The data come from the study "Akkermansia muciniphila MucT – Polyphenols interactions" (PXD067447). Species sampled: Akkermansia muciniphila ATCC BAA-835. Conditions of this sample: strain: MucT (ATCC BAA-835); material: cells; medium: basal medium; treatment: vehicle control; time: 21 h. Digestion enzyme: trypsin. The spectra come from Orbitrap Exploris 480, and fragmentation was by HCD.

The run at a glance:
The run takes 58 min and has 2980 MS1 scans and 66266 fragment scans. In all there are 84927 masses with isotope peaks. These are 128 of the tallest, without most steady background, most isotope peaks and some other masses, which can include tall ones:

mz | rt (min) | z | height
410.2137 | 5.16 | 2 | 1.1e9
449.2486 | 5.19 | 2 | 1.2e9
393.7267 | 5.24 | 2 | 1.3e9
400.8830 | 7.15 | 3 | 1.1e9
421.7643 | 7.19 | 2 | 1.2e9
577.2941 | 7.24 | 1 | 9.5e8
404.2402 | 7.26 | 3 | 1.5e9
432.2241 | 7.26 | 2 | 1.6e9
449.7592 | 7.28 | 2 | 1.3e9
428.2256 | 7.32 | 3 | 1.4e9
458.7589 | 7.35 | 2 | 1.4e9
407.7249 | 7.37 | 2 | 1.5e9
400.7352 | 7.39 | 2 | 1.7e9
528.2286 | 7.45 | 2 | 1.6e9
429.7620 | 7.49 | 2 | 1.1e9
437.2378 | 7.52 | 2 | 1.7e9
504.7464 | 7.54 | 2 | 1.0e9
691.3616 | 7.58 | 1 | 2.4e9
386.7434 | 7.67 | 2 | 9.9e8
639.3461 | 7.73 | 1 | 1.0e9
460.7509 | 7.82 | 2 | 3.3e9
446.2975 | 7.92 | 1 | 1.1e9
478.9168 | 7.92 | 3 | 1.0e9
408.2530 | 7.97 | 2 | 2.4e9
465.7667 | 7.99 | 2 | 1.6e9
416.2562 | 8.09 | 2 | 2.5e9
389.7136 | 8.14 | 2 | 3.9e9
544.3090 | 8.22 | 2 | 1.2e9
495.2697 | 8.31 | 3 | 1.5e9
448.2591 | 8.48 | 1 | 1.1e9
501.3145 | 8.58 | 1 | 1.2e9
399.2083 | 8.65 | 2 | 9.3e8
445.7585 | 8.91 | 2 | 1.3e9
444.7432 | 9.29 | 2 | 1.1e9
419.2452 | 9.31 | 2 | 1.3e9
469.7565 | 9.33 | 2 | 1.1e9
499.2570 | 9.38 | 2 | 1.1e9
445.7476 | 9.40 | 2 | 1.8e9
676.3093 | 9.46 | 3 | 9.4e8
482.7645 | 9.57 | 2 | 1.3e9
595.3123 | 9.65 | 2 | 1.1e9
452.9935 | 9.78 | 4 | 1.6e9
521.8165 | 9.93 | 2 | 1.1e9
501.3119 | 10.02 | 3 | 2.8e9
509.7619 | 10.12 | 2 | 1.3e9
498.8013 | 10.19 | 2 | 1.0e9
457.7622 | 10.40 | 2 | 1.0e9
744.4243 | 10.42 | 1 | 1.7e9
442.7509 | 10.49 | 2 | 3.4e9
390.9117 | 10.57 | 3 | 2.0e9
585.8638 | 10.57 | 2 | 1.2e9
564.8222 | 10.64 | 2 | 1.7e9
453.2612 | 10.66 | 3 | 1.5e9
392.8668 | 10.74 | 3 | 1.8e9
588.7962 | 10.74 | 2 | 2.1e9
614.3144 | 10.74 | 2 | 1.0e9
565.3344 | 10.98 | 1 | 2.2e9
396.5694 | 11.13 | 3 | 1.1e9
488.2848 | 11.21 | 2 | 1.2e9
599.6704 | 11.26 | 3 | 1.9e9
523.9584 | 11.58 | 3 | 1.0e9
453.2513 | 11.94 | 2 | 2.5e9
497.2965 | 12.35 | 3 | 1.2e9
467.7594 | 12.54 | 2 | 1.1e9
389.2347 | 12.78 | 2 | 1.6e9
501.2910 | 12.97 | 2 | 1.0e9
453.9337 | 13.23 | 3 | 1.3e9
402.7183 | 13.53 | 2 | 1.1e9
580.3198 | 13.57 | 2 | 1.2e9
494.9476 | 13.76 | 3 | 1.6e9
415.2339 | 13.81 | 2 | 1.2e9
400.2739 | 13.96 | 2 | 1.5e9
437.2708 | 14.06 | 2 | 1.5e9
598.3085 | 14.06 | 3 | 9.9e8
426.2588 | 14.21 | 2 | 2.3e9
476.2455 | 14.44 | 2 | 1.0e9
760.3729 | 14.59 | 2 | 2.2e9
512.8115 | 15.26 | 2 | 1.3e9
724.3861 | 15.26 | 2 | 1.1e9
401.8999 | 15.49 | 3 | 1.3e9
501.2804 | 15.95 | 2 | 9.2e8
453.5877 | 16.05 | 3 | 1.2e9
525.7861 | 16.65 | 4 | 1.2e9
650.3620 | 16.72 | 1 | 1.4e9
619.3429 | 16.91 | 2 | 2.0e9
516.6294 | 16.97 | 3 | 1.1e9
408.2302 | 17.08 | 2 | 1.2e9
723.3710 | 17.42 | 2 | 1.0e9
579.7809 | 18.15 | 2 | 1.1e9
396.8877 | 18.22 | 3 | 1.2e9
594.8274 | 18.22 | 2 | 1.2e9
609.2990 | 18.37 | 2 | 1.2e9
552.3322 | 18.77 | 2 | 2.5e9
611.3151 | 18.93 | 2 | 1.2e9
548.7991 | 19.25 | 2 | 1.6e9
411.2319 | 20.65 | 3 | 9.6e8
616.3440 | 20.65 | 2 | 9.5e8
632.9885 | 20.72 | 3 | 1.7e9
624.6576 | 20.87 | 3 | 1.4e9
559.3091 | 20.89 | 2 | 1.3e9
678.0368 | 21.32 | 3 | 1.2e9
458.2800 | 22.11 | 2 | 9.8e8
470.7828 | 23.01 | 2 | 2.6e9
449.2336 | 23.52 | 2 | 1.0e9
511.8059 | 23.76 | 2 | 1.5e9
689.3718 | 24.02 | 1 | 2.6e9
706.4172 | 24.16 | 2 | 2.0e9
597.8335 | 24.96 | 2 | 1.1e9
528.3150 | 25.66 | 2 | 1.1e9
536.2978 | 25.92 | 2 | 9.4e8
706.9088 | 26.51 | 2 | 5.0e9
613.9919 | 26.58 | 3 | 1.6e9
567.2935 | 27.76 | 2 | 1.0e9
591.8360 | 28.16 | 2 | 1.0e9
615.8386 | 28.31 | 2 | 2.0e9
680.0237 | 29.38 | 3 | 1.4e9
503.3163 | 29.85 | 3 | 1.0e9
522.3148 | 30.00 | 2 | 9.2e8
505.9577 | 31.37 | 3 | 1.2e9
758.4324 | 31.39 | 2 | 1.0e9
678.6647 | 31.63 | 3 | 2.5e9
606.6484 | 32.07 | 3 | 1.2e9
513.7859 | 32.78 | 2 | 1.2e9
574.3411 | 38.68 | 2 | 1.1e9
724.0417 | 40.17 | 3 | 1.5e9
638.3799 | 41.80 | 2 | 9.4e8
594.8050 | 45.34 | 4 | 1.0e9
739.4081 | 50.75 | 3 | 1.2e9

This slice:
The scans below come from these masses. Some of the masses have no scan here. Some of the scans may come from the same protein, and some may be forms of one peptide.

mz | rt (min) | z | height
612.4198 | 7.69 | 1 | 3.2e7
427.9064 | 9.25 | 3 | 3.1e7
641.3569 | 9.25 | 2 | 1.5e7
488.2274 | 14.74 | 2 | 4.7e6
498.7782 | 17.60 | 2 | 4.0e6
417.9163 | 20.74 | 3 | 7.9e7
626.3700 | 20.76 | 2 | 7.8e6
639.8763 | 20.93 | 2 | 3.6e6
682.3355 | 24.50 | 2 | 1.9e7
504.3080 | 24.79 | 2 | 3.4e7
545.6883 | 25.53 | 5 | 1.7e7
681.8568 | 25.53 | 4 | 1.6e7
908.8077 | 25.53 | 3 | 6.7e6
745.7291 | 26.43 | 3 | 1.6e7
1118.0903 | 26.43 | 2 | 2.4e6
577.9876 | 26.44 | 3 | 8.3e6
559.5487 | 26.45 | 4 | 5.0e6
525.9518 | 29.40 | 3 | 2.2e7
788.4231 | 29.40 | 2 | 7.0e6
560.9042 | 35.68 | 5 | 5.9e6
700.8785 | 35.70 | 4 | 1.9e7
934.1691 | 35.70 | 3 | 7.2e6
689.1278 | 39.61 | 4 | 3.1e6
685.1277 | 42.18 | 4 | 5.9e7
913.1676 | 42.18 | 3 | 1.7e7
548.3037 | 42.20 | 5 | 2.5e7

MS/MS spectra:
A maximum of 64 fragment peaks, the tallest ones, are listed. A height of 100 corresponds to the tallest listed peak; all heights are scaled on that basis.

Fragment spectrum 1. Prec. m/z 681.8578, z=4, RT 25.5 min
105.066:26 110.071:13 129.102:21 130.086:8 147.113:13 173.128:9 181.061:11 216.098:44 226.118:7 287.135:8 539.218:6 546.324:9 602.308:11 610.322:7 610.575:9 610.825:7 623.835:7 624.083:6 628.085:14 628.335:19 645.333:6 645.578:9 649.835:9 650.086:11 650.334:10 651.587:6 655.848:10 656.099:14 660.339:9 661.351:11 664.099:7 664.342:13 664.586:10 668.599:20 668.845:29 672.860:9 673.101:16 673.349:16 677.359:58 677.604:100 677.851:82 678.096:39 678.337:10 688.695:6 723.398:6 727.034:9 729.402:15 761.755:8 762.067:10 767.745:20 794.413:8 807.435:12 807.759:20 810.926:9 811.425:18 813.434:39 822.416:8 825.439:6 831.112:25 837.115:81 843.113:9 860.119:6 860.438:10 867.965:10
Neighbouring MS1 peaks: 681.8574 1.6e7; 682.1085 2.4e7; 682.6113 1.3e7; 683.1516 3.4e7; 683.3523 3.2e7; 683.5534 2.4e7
Fragment ions: 110.071 imm H; 129.102 y1-H2O; 130.086 y1-NH3; 147.113 y1; 216.098 b2; 287.135 b3; 539.218 b5; 546.324 y5; 602.308 y10++; 610.322 y21++++; 610.575 y21++++ isotope; 610.825 y21++++ 2nd isotope; 628.085 y22++++; 628.335 y22++++ isotope; 661.351 y6; 677.359 parent-H2O++++; 677.604 parent-NH3++++; 677.851 parent-NH3++++ isotope; 678.096 parent-NH3++++ 2nd isotope; 688.695 b18+++; 727.034 b19+++; 729.402 y19+++; 767.745 y20+++; 813.434 y21+++; 822.416 b22+++; 837.115 y22+++
Proposed sequence: SQAHDSILRVLSVDRDRDDNATLK, probable
Source protein: Uncharacterized protein (Amuc_0126, B2ULS6)

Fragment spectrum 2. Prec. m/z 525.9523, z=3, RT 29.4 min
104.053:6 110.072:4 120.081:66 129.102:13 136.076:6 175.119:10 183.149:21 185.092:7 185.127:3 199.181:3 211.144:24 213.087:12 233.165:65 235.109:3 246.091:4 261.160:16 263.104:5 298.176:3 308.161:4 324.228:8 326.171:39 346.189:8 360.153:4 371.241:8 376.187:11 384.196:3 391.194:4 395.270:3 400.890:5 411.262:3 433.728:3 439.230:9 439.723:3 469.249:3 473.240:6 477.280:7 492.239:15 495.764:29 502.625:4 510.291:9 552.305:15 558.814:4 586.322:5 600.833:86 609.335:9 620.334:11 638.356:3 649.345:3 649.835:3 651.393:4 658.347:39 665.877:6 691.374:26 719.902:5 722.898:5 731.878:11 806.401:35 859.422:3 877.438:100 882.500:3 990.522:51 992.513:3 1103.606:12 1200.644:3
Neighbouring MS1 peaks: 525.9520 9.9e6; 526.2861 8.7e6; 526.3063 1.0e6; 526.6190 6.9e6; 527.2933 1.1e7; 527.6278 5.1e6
Fragment ions: 120.081 imm F; 175.119 y1; 183.149 internal-PL-CO; 185.092 internal-DP-CO; 185.127 internal-IA; 211.144 internal-PL; 213.087 internal-DP; 233.165 a2; 235.109 internal-FD-CO; 261.160 b2; 263.104 internal-FD; 324.228 internal-PLI; 326.171 internal-DPL; 346.189 y6++; 360.153 internal-FDP; 376.187 b3; 391.194 y3; 400.890 y11+++; 439.230 y12+++; 473.240 b4; 492.239 y4; 495.764 y9++; 510.291 internal-PLIAD; 552.305 y10++; 586.322 b5; 600.833 y11++; 620.334 y5; 649.345 y12-H2O++; 649.835 y12-NH3++; 658.347 y12++; 691.374 y6; 731.878 y13++; 806.401 y7; 859.422 y8-H2O; 877.438 y8; 990.522 y9; 1103.606 y10
Proposed sequence: LFDPLIADAKTSER, secure
Source protein: Uncharacterized protein (Amuc_0126, B2ULS6)

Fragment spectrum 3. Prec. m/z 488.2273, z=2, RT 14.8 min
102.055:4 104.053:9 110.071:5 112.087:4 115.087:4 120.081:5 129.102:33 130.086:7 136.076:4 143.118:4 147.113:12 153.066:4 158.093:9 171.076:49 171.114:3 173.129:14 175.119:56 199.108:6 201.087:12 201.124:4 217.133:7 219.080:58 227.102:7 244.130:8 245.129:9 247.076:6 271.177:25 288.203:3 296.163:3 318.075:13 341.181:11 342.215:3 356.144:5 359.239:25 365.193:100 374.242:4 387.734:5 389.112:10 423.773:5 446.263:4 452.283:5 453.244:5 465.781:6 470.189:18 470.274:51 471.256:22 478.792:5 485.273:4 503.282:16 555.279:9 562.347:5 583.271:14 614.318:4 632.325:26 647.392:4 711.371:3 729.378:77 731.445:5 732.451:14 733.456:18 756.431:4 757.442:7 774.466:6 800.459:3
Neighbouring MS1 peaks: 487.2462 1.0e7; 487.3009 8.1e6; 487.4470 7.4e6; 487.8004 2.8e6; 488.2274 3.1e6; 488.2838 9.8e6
Fragment ions: 102.055 imm E; 104.053 imm M; 129.102 y1-H2O; 130.086 y1-NH3; 147.113 y1; 219.080 a2; 247.076 b2; 356.144 internal-PEE; 365.193 y6++; 374.242 y3; 470.189 internal-PEEN; 485.273 y4-H2O; 503.282 y4; 583.271 internal-PEENI; 614.318 y5-H2O; 632.325 y5; 711.371 y6-H2O; 729.378 y6
Proposed sequence: DMPEENIK, secure
Source protein: Uncharacterized protein (Amuc_0126, B2ULS6)

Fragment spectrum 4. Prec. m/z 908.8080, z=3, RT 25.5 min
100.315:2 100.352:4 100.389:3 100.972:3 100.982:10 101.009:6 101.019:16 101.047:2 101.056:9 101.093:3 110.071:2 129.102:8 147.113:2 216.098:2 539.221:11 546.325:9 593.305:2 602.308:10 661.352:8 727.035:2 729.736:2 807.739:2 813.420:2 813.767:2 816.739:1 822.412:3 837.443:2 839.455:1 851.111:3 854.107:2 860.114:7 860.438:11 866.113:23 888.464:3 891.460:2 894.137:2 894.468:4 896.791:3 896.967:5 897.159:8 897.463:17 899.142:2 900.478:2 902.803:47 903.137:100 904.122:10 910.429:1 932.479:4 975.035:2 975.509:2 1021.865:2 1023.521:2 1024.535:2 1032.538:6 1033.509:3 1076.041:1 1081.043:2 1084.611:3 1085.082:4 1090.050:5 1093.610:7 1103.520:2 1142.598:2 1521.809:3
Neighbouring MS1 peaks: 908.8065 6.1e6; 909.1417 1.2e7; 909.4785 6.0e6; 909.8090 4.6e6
The same neutral mass as scan 1, at another charge and at about the same time. Recurring here: scan 1's b2, b5, y1, y5, y6 and y10++.
Fragment ions: 110.071 imm H; 129.102 y1-H2O; 147.113 y1; 216.098 b2; 539.221 b5; 546.325 y5; 593.305 y10-H2O++; 602.308 y10++; 661.352 y6; 839.455 b15++; 888.464 b16-NH3++; 896.967 b16++; 902.803 parent-H2O+++; 903.137 parent-NH3+++; 932.479 y8; 1023.521 b18-H2O++; 1032.538 b18++; 1081.043 b19-H2O++; 1085.082 y19-NH3++; 1090.050 b19++; 1093.610 y19++; 1142.598 y20-NH3++; 1521.809 b14
Proposed sequence: SQAHDSILRVLSVDRDRDDNATLK, probable
Source protein: Uncharacterized protein (Amuc_0126, B2ULS6)

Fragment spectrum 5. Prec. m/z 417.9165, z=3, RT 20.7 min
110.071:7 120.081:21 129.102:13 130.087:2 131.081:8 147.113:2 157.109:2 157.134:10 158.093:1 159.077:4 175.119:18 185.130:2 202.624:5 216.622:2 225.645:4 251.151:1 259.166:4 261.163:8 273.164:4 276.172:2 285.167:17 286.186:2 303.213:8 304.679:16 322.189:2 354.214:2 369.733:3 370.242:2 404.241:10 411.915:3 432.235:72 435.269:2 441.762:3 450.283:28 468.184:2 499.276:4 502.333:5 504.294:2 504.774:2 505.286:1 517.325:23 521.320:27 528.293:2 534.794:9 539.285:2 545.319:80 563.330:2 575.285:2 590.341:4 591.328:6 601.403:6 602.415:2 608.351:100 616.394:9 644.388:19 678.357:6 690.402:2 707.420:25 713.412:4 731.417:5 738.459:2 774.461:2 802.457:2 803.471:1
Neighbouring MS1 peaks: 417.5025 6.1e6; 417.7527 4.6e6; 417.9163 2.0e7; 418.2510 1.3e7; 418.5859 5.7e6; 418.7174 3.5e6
Fragment ions: 120.081 imm F; 131.081 internal-SA-CO; 157.109 y1-H2O; 158.093 y1-NH3; 159.077 internal-SA; 175.119 y1; 216.622 b3++; 225.645 y3++; 261.163 y4++; 273.164 b4++; 276.172 internal-FK; 285.167 b2; 286.186 y2-NH3; 303.213 y2; 304.679 y5++; 354.214 y6++; 404.241 a3; 411.915 parent-H2O+++; 432.235 b3; 450.283 y3; 504.294 y4-NH3; 517.325 a4; 521.320 y4; 528.293 b4-NH3; 545.319 b4; 590.341 y5-H2O; 591.328 y5-NH3; 608.351 y5; 616.394 a5; 644.388 b5; 707.420 y6; 713.412 b6-H2O; 731.417 b6; 774.461 a7; 802.457 b7; 803.471 y7-NH3
Proposed sequence: RQFLVSAFKR, secure
Source protein: Uncharacterized protein (Amuc_0126, B2ULS6)

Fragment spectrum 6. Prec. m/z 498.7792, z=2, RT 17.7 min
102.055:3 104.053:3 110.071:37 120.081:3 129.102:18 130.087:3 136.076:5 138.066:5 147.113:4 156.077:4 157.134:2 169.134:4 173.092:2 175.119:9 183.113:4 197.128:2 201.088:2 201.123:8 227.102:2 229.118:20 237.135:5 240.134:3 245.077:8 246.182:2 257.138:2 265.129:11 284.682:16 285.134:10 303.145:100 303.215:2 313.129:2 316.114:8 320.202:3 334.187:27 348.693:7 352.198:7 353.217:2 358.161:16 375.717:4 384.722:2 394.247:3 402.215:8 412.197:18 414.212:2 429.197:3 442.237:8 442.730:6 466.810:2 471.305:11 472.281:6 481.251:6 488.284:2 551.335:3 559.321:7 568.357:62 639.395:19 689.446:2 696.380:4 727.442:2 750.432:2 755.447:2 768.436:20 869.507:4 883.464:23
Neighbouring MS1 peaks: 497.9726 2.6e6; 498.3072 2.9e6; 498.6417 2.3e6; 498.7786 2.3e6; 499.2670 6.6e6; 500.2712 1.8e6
Fragment ions: 102.055 imm E; 175.119 y1; 201.123 a2; 229.118 b2; 284.682 y5++; 303.215 y2; 316.114 internal-DEA; 320.202 y6++; 358.161 b3; 375.717 y7-H2O++; 384.722 y7++; 394.247 internal-PPAK; 429.197 b4; 442.237 y8++; 471.305 y4; 551.335 y5-NH3; 568.357 y5; 639.395 y6; 750.432 y7-H2O; 768.436 y7; 883.464 y8
Proposed sequence: IDEAPPAKR, secure
Source protein: Uncharacterized protein (Amuc_0126, B2ULS6)

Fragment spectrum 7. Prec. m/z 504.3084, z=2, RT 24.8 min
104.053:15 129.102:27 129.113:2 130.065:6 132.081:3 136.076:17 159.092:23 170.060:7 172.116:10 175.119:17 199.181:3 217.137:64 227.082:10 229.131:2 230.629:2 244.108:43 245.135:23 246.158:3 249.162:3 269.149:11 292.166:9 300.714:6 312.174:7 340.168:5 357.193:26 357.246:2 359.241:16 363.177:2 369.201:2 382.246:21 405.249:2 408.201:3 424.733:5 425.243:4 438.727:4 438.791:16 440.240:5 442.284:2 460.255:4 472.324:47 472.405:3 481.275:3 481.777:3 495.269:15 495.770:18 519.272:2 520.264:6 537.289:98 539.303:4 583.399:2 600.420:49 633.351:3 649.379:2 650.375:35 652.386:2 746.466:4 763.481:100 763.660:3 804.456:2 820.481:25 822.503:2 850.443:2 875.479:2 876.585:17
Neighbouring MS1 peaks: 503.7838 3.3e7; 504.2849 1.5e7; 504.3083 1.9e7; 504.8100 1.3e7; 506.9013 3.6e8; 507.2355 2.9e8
Fragment ions: 104.053 imm M; 129.113 imm R; 136.076 imm Y; 175.119 y1; 217.137 a2; 229.131 y2-NH3; 245.135 b2; 246.158 y2; 292.166 internal-YK; 300.714 y5++; 359.241 y3; 382.246 y6++; 405.249 internal-LYK; 408.201 b3; 438.791 y7++; 472.324 y4; 519.272 b4-NH3; 583.399 y5-NH3; 600.420 y5; 649.379 b5; 746.466 y6-NH3; 763.481 y6
Proposed sequence: MLYKLLAR, secure
Source protein: Uncharacterized protein (Amuc_0126, B2ULS6)
Apparently also in the isolation window: WGILPAGHR (2+, m/z 503.78): 244.108 b2; 357.193 b3; 369.201 y3; 440.240 y4; 537.289 y5; 650.375 y6; 820.481 y8

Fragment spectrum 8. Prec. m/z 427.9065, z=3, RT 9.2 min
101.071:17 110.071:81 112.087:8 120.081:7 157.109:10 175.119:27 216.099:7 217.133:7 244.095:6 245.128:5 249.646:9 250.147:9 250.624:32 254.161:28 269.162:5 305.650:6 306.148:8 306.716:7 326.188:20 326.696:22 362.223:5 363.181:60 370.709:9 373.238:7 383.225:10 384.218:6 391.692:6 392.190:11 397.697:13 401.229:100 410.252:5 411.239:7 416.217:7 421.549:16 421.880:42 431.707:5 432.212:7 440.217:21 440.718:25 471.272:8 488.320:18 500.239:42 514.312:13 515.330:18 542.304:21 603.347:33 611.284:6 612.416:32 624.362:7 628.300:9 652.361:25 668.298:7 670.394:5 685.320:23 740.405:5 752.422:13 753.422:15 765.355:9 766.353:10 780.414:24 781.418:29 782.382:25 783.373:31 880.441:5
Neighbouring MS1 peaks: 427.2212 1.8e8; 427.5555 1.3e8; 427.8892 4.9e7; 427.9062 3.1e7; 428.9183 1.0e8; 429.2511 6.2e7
Fragment ions: 101.071 imm Q; 110.071 imm H; 112.087 imm R-NH3; 157.109 y1-H2O; 175.119 y1; 326.188 b3-NH3; 370.709 y6++; 397.697 b7++; 432.212 b8-H2O++; 471.272 b4; 488.320 y4; 514.312 a5; 542.304 b5; 603.347 y5; 740.405 y6
Proposed sequence: VRSQAHDSILR, secure
Source protein: Uncharacterized protein (Amuc_0126, B2ULS6)
Apparently also in the isolation window: RPFPPGQHGMR (3+, m/z 427.22): 254.161 b2; 363.181 y3; 401.229 b3; 500.239 y4; 628.300 y5; 652.361 b6; 685.320 y6; 780.414 b7

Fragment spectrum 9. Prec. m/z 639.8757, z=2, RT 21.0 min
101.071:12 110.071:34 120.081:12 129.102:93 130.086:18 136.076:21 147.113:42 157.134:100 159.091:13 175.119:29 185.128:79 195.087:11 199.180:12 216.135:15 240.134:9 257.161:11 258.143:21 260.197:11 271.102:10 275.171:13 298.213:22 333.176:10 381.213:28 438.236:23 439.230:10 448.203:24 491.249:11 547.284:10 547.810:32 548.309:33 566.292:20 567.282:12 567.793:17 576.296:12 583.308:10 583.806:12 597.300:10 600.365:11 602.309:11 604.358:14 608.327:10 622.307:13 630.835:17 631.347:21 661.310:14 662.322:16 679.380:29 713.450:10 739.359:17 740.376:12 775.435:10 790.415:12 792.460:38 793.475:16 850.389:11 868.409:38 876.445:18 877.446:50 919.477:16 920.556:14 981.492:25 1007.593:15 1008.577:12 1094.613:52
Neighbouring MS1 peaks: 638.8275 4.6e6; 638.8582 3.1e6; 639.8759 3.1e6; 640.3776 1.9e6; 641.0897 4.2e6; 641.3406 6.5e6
Fragment ions: 101.071 imm Q; 129.102 y1-H2O; 130.086 y1-NH3; 136.076 imm Y; 147.113 y1; 157.134 a2; 185.128 b2; 216.135 internal-SK; 257.161 y2-H2O; 258.143 y2-NH3; 275.171 y2; 438.236 y3; 547.810 y9++; 548.309 y9++ isotope; 566.292 y4; 600.365 b6; 604.358 y10++; 679.380 y5; 713.450 b7; 775.435 y6-NH3; 792.460 y6; 920.556 y7; 1007.593 y8; 1094.613 y9
Proposed sequence: ALSSKLLQYQK, secure
Source protein: Uncharacterized protein (Amuc_0126, B2ULS6)
Apparently also in the isolation window: IALIEYKDGEK (2+, m/z 639.85): 298.213 b3; 333.176 y3; 448.203 y4; 576.296 y5; 739.359 y6; 868.409 y7; 981.492 y8

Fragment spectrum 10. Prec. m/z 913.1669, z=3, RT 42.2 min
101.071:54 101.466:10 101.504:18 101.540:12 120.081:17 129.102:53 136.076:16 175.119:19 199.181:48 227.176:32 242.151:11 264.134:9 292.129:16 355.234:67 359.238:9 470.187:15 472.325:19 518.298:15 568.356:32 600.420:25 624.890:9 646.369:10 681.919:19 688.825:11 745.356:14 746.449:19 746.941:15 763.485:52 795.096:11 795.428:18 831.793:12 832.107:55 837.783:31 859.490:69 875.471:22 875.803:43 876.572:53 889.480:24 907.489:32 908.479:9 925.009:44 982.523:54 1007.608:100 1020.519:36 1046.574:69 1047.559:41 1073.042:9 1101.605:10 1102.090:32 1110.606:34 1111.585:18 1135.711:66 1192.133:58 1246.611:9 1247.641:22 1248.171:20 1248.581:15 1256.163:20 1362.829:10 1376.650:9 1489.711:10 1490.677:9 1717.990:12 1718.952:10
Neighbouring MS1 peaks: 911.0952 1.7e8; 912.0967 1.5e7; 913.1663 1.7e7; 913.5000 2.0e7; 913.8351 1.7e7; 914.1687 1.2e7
Compared with scan 7, this peptide measures about 1729.88 Da heavier. Shared peaks include that scan's y1, y3, y4, y5 and y6.
Fragment ions: 101.071 imm Q; 136.076 imm Y; 175.119 y1; 199.181 a2; 227.176 b2; 242.151 internal-LQ; 264.134 internal-QY-CO; 292.129 internal-QY; 355.234 b3; 359.238 y3; 470.187 internal-PEEN; 472.325 y4; 518.298 b4; 568.356 y9++; 600.420 y5; 681.919 y11++; 745.356 b12++; 763.485 y6; 795.096 y19+++; 795.428 y19+++ isotope; 859.490 y14++; 875.471 y21+++; 875.803 y21+++ isotope; 876.572 y7; 889.480 b7; 907.489 parent-NH3+++; 925.009 y15++; 982.523 y16++; 1007.608 y8; 1020.519 b8; 1046.574 y17++; 1102.090 y18-NH3++; 1110.606 y18++; 1135.711 y9; 1192.133 y19++; 1246.611 b10; 1247.641 y20-NH3++; 1256.163 y20++; 1362.829 y11; 1489.711 b12
Proposed sequence: LLQYQKDMPEENIKMLYKLLAR, secure
Source protein: Uncharacterized protein (Amuc_0126, B2ULS6)

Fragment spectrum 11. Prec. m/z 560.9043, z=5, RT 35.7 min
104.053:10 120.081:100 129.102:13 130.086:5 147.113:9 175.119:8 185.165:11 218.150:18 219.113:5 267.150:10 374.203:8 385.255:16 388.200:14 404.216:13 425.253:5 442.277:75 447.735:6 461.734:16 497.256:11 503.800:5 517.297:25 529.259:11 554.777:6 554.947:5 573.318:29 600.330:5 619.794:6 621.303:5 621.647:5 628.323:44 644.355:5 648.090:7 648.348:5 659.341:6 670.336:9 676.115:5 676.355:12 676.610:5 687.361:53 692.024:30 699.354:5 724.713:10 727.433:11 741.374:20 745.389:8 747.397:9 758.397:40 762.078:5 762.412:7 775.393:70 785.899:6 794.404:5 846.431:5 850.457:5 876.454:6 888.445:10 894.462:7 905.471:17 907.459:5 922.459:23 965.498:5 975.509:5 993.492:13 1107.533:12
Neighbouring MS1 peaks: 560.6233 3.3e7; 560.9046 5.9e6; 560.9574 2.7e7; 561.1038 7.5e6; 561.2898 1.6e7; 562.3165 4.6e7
Fragment ions: 120.081 imm F; 129.102 y1-H2O; 130.086 y1-NH3; 147.113 y1; 185.165 a2; 218.150 y2; 404.216 y4; 517.297 y5; 692.024 b18+++; 727.433 y7; 762.078 b20+++; 762.412 b20+++ isotope; 785.899 b14++
Proposed sequence: VLSVDRDRDDNATLKLFDPLIADAK, probable
Source protein: Uncharacterized protein (Amuc_0126, B2ULS6)
Apparently also in the isolation window: GSRPMVFFANMGPLR (3+, m/z 560.62): 175.119 y1; 385.255 y3; 442.277 y4; 529.259 b5; 573.318 y5; 628.323 b6; 687.361 y6; 758.397 y7; 775.393 b7; 905.471 y8; 922.459 b8

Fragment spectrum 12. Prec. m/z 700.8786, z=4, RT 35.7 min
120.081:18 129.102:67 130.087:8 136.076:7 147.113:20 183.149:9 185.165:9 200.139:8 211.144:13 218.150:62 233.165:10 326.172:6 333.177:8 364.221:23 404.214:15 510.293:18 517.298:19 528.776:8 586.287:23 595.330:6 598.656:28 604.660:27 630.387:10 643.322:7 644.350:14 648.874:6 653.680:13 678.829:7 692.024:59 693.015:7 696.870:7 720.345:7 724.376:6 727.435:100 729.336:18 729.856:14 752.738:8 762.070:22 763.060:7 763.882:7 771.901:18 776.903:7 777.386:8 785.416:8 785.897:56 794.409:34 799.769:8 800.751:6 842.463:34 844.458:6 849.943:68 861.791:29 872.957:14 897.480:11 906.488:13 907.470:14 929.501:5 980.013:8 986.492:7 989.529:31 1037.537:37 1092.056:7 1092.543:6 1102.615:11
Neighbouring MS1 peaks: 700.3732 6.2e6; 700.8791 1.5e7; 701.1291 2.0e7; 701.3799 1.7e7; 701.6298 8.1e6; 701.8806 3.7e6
The same neutral mass as scan 11, at another charge and at about the same time. The peaks in common include scan 11's b14++, b18+++, b20+++, y1, y2, y4, y5 and y7.
Fragment ions: 120.081 imm F; 129.102 y1-H2O; 130.087 y1-NH3; 147.113 y1; 183.149 internal-PL-CO; 185.165 a2; 200.139 y2-H2O; 211.144 internal-PL; 218.150 y2; 326.172 internal-DPL; 333.177 y3; 364.221 y7++; 404.214 y4; 510.293 internal-PLIAD; 517.298 y5; 528.776 b9++; 586.287 b10++; 604.660 b16+++; 630.387 y6; 653.680 b17+++; 678.829 b12++; 692.024 b18+++; 720.345 b13-H2O++; 724.376 b19+++; 727.435 y7; 762.070 b20+++; 777.386 b14-NH3++; 785.416 b7; 785.897 b14++; 799.769 b21+++; 842.463 y8; 849.943 b15++; 861.791 b23+++; 897.480 b16-H2O++; 906.488 b16++; 980.013 b17++; 989.529 y9; 1037.537 b18++; 1102.615 y10
Proposed sequence: VLSVDRDRDDNATLKLFDPLIADAK, secure
Source protein: Uncharacterized protein (Amuc_0126, B2ULS6)

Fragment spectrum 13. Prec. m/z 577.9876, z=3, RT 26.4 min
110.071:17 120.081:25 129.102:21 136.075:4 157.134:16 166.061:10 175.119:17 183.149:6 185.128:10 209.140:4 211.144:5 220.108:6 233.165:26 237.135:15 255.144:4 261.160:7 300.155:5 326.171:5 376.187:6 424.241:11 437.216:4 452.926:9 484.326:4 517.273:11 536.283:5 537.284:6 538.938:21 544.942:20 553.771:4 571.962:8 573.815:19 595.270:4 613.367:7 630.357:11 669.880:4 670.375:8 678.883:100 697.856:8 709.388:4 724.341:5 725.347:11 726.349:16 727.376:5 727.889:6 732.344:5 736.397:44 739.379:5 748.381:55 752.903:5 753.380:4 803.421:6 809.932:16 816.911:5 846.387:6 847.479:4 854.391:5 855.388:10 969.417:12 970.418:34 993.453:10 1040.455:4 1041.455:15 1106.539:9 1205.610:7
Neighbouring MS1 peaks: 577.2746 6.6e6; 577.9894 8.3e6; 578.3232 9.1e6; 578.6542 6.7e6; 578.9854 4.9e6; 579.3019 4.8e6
Relative to scan 2, this peptide measures about 156.11 Da heavier. The peaks in common include scan 2's b2, b3 and y1. Shifted by that mass, divided by the ion's charge: scan 2's y6 to 847.479 (y7 here), y6++ to 424.241 (y7++ here), y9++ to 573.815 (y10++ here), y10++ to 630.357 (y11++ here), y11++ to 678.883 (y12++ here).
Fragment ions: 120.081 imm F; 175.119 y1; 183.149 internal-PL-CO; 211.144 internal-PL; 233.165 a2; 261.160 b2; 326.171 internal-DPL; 376.187 b3; 424.241 y7++; 452.926 y12+++; 517.273 y9++; 573.815 y10++; 630.357 y11++; 669.880 y12-H2O++; 670.375 y12-NH3++; 678.883 y12++; 727.889 y13-NH3++; 736.397 y13++; 809.932 y14++; 847.479 y7
Proposed sequence: LFDPLIADAKTSERR, secure
Source protein: Uncharacterized protein (Amuc_0126, B2ULS6)
Apparently also in the isolation window: LADEGMVFDR (2+, m/z 576.77): 185.128 b2; 300.155 b3; 437.216 y3; 536.283 y4; 724.341 y6

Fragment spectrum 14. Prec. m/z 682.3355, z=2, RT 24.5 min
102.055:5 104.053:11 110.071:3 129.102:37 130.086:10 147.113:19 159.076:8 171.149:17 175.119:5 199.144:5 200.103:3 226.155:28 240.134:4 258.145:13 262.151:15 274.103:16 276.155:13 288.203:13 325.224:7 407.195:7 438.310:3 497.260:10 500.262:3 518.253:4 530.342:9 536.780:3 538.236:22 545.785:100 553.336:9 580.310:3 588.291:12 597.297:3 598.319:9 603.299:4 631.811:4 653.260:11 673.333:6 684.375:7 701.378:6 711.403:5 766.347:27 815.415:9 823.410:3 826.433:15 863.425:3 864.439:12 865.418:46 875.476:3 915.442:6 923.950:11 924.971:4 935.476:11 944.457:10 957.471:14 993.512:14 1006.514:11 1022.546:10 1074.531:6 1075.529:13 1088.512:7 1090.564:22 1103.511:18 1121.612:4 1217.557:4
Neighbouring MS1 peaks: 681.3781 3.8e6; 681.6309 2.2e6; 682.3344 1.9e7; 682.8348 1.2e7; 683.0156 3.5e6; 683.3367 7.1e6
Fragment ions: 102.055 imm E; 104.053 imm M; 129.102 y1-H2O; 130.086 y1-NH3; 147.113 y1; 159.076 b2; 226.155 internal-PK; 258.145 y2-H2O; 274.103 b3; 276.155 y2; 325.224 internal-PKV; 407.195 y3; 438.310 internal-PKVL; 497.260 y8++; 536.780 y9-H2O++; 538.236 y4; 545.785 y9++; 553.336 internal-PKVLD; 580.310 b6-H2O; 598.319 b6; 603.299 y10++; 631.811 y11++; 653.260 y5; 673.333 parent-H2O++; 684.375 internal-PKVLDM; 711.403 b7; 766.347 y6; 826.433 b8; 865.418 y7; 957.471 b9; 993.512 y8; 1088.512 b10; 1090.564 y9; 1217.557 b11
Proposed sequence: TGDPKVLDMMEK, secure
Source protein: Uncharacterized protein (Amuc_0126, B2ULS6)

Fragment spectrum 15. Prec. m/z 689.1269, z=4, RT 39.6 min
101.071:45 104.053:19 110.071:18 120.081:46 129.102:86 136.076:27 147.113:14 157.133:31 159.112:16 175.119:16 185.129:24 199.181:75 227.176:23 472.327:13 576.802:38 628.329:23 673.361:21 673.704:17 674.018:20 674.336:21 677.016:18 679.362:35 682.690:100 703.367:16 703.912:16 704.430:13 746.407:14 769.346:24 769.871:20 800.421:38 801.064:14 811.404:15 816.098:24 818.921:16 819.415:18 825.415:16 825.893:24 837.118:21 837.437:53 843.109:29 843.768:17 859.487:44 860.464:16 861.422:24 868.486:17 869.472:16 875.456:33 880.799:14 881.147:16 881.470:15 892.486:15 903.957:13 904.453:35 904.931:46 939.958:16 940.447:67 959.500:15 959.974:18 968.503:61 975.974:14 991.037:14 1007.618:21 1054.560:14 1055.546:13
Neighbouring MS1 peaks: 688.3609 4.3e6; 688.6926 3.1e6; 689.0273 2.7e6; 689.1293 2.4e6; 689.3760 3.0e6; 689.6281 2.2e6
Against scan 10, the neutral mass is about 16.00 Da heavier. Recurring here: that scan's b2, y1, y4, y8 and y14++. Moved by the same mass, divided by the ion's charge: scan 10's y17++ to 1054.560, y19+++ to 800.421, y21+++ to 880.799.
Fragment ions: 101.071 imm Q; 104.053 imm M; 136.076 imm Y; 175.119 y1; 199.181 a2; 227.176 b2; 472.327 y4; 703.367 y17+++; 800.421 y19+++; 843.109 y20+++; 859.487 y14++; 860.464 b21+++; 880.799 y21+++; 1007.618 y8; 1054.560 y17++
Proposed sequence: LLQYQKDM[Oxidation]PEENIKMLYKLLAR, probable
Source protein: Uncharacterized protein (Amuc_0126, B2ULS6)

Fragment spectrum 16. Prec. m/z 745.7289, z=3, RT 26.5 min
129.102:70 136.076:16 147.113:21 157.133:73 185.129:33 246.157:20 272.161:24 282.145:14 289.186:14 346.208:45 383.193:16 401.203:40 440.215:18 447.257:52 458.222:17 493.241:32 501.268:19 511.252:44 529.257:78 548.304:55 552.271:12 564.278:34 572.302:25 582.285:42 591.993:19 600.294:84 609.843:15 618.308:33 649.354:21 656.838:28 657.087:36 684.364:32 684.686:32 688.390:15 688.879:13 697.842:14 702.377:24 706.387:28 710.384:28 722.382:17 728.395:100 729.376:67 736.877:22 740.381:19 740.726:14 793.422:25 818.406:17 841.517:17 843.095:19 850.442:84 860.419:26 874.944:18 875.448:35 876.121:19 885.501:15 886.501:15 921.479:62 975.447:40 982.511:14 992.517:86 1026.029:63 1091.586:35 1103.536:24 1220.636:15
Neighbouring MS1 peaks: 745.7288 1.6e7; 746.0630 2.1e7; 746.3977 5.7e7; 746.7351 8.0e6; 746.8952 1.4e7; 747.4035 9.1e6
Against scan 9, the neutral mass is about 956.43 Da heavier. The peaks in common include that scan's b2 and y1. Shifted by that mass, divided by the ion's charge: scan 9's y9++ to 1026.029 (y17++ here).
Fragment ions: 129.102 y1-H2O; 136.076 imm Y; 147.113 y1; 157.133 a2; 185.129 b2; 272.161 b3; 552.271 y9++; 688.390 b12++; 697.842 y11++; 729.376 y6; 793.422 b14-H2O++; 818.406 y13++; 841.517 b8; 860.419 y7; 874.944 y14++; 875.448 y14++ isotope; 975.447 y8; 982.511 y16++; 1026.029 y17++; 1103.536 y9
Proposed sequence: ALSSKLLQYQKDMPEENIK, secure
Source protein: Uncharacterized protein (Amuc_0126, B2ULS6)
Apparently also in the isolation window: SAIEVAAGSPTYLGR (2+, m/z 746.40): 401.203 b4; 706.387 y6; 850.442 y8; 921.479 y9; 992.517 y10; 1091.586 y11; 1220.636 y12

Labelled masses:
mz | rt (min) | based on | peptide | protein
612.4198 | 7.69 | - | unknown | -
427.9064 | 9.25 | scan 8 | VRSQAHDSILR | Uncharacterized protein (B2ULS6)
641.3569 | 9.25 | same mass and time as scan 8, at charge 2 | VRSQAHDSILR | Uncharacterized protein (B2ULS6)
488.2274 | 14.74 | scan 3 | DMPEENIK | Uncharacterized protein (B2ULS6)
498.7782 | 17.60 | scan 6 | IDEAPPAKR | Uncharacterized protein (B2ULS6)
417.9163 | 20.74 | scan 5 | RQFLVSAFKR | Uncharacterized protein (B2ULS6)
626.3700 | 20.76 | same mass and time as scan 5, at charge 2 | RQFLVSAFKR | Uncharacterized protein (B2ULS6)
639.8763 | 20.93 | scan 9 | ALSSKLLQYQK | Uncharacterized protein (B2ULS6)
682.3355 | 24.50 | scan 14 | TGDPKVLDMMEK | Uncharacterized protein (B2ULS6)
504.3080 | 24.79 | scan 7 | MLYKLLAR | Uncharacterized protein (B2ULS6)
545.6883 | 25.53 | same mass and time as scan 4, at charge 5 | SQAHDSILRVLSVDRDRDDNATLK | Uncharacterized protein (B2ULS6)
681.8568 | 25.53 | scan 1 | SQAHDSILRVLSVDRDRDDNATLK | Uncharacterized protein (B2ULS6)
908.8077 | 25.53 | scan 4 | SQAHDSILRVLSVDRDRDDNATLK | Uncharacterized protein (B2ULS6)
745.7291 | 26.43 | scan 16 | ALSSKLLQYQKDMPEENIK | Uncharacterized protein (B2ULS6)
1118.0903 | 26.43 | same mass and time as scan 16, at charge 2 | ALSSKLLQYQKDMPEENIK | Uncharacterized protein (B2ULS6)
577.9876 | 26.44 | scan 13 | LFDPLIADAKTSERR | Uncharacterized protein (B2ULS6)
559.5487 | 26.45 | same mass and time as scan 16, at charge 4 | ALSSKLLQYQKDMPEENIK | Uncharacterized protein (B2ULS6)
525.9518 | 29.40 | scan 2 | LFDPLIADAKTSER | Uncharacterized protein (B2ULS6)
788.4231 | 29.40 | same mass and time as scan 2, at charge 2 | LFDPLIADAKTSER | Uncharacterized protein (B2ULS6)
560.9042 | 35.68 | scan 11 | VLSVDRDRDDNATLKLFDPLIADAK | Uncharacterized protein (B2ULS6)
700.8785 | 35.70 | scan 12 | VLSVDRDRDDNATLKLFDPLIADAK | Uncharacterized protein (B2ULS6)
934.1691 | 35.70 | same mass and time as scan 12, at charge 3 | VLSVDRDRDDNATLKLFDPLIADAK | Uncharacterized protein (B2ULS6)
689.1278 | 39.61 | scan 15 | LLQYQKDM[Oxidation]PEENIKMLYKLLAR | Uncharacterized protein (B2ULS6)
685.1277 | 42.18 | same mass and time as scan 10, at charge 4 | LLQYQKDMPEENIKMLYKLLAR | Uncharacterized protein (B2ULS6)
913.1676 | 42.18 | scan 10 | LLQYQKDMPEENIKMLYKLLAR | Uncharacterized protein (B2ULS6)
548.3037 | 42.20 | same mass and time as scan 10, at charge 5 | LLQYQKDMPEENIKMLYKLLAR | Uncharacterized protein (B2ULS6)

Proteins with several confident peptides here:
- Scans 1, 2, 3, 4, 5, 6, 7, 8, 9, 10, 11, 12, 13, 14, 15 and 16: 13 peptides of Uncharacterized protein (Amuc_0126, B2ULS6). These scans cover residues 517-525, 527-565 and 606-655 of its 769 residues.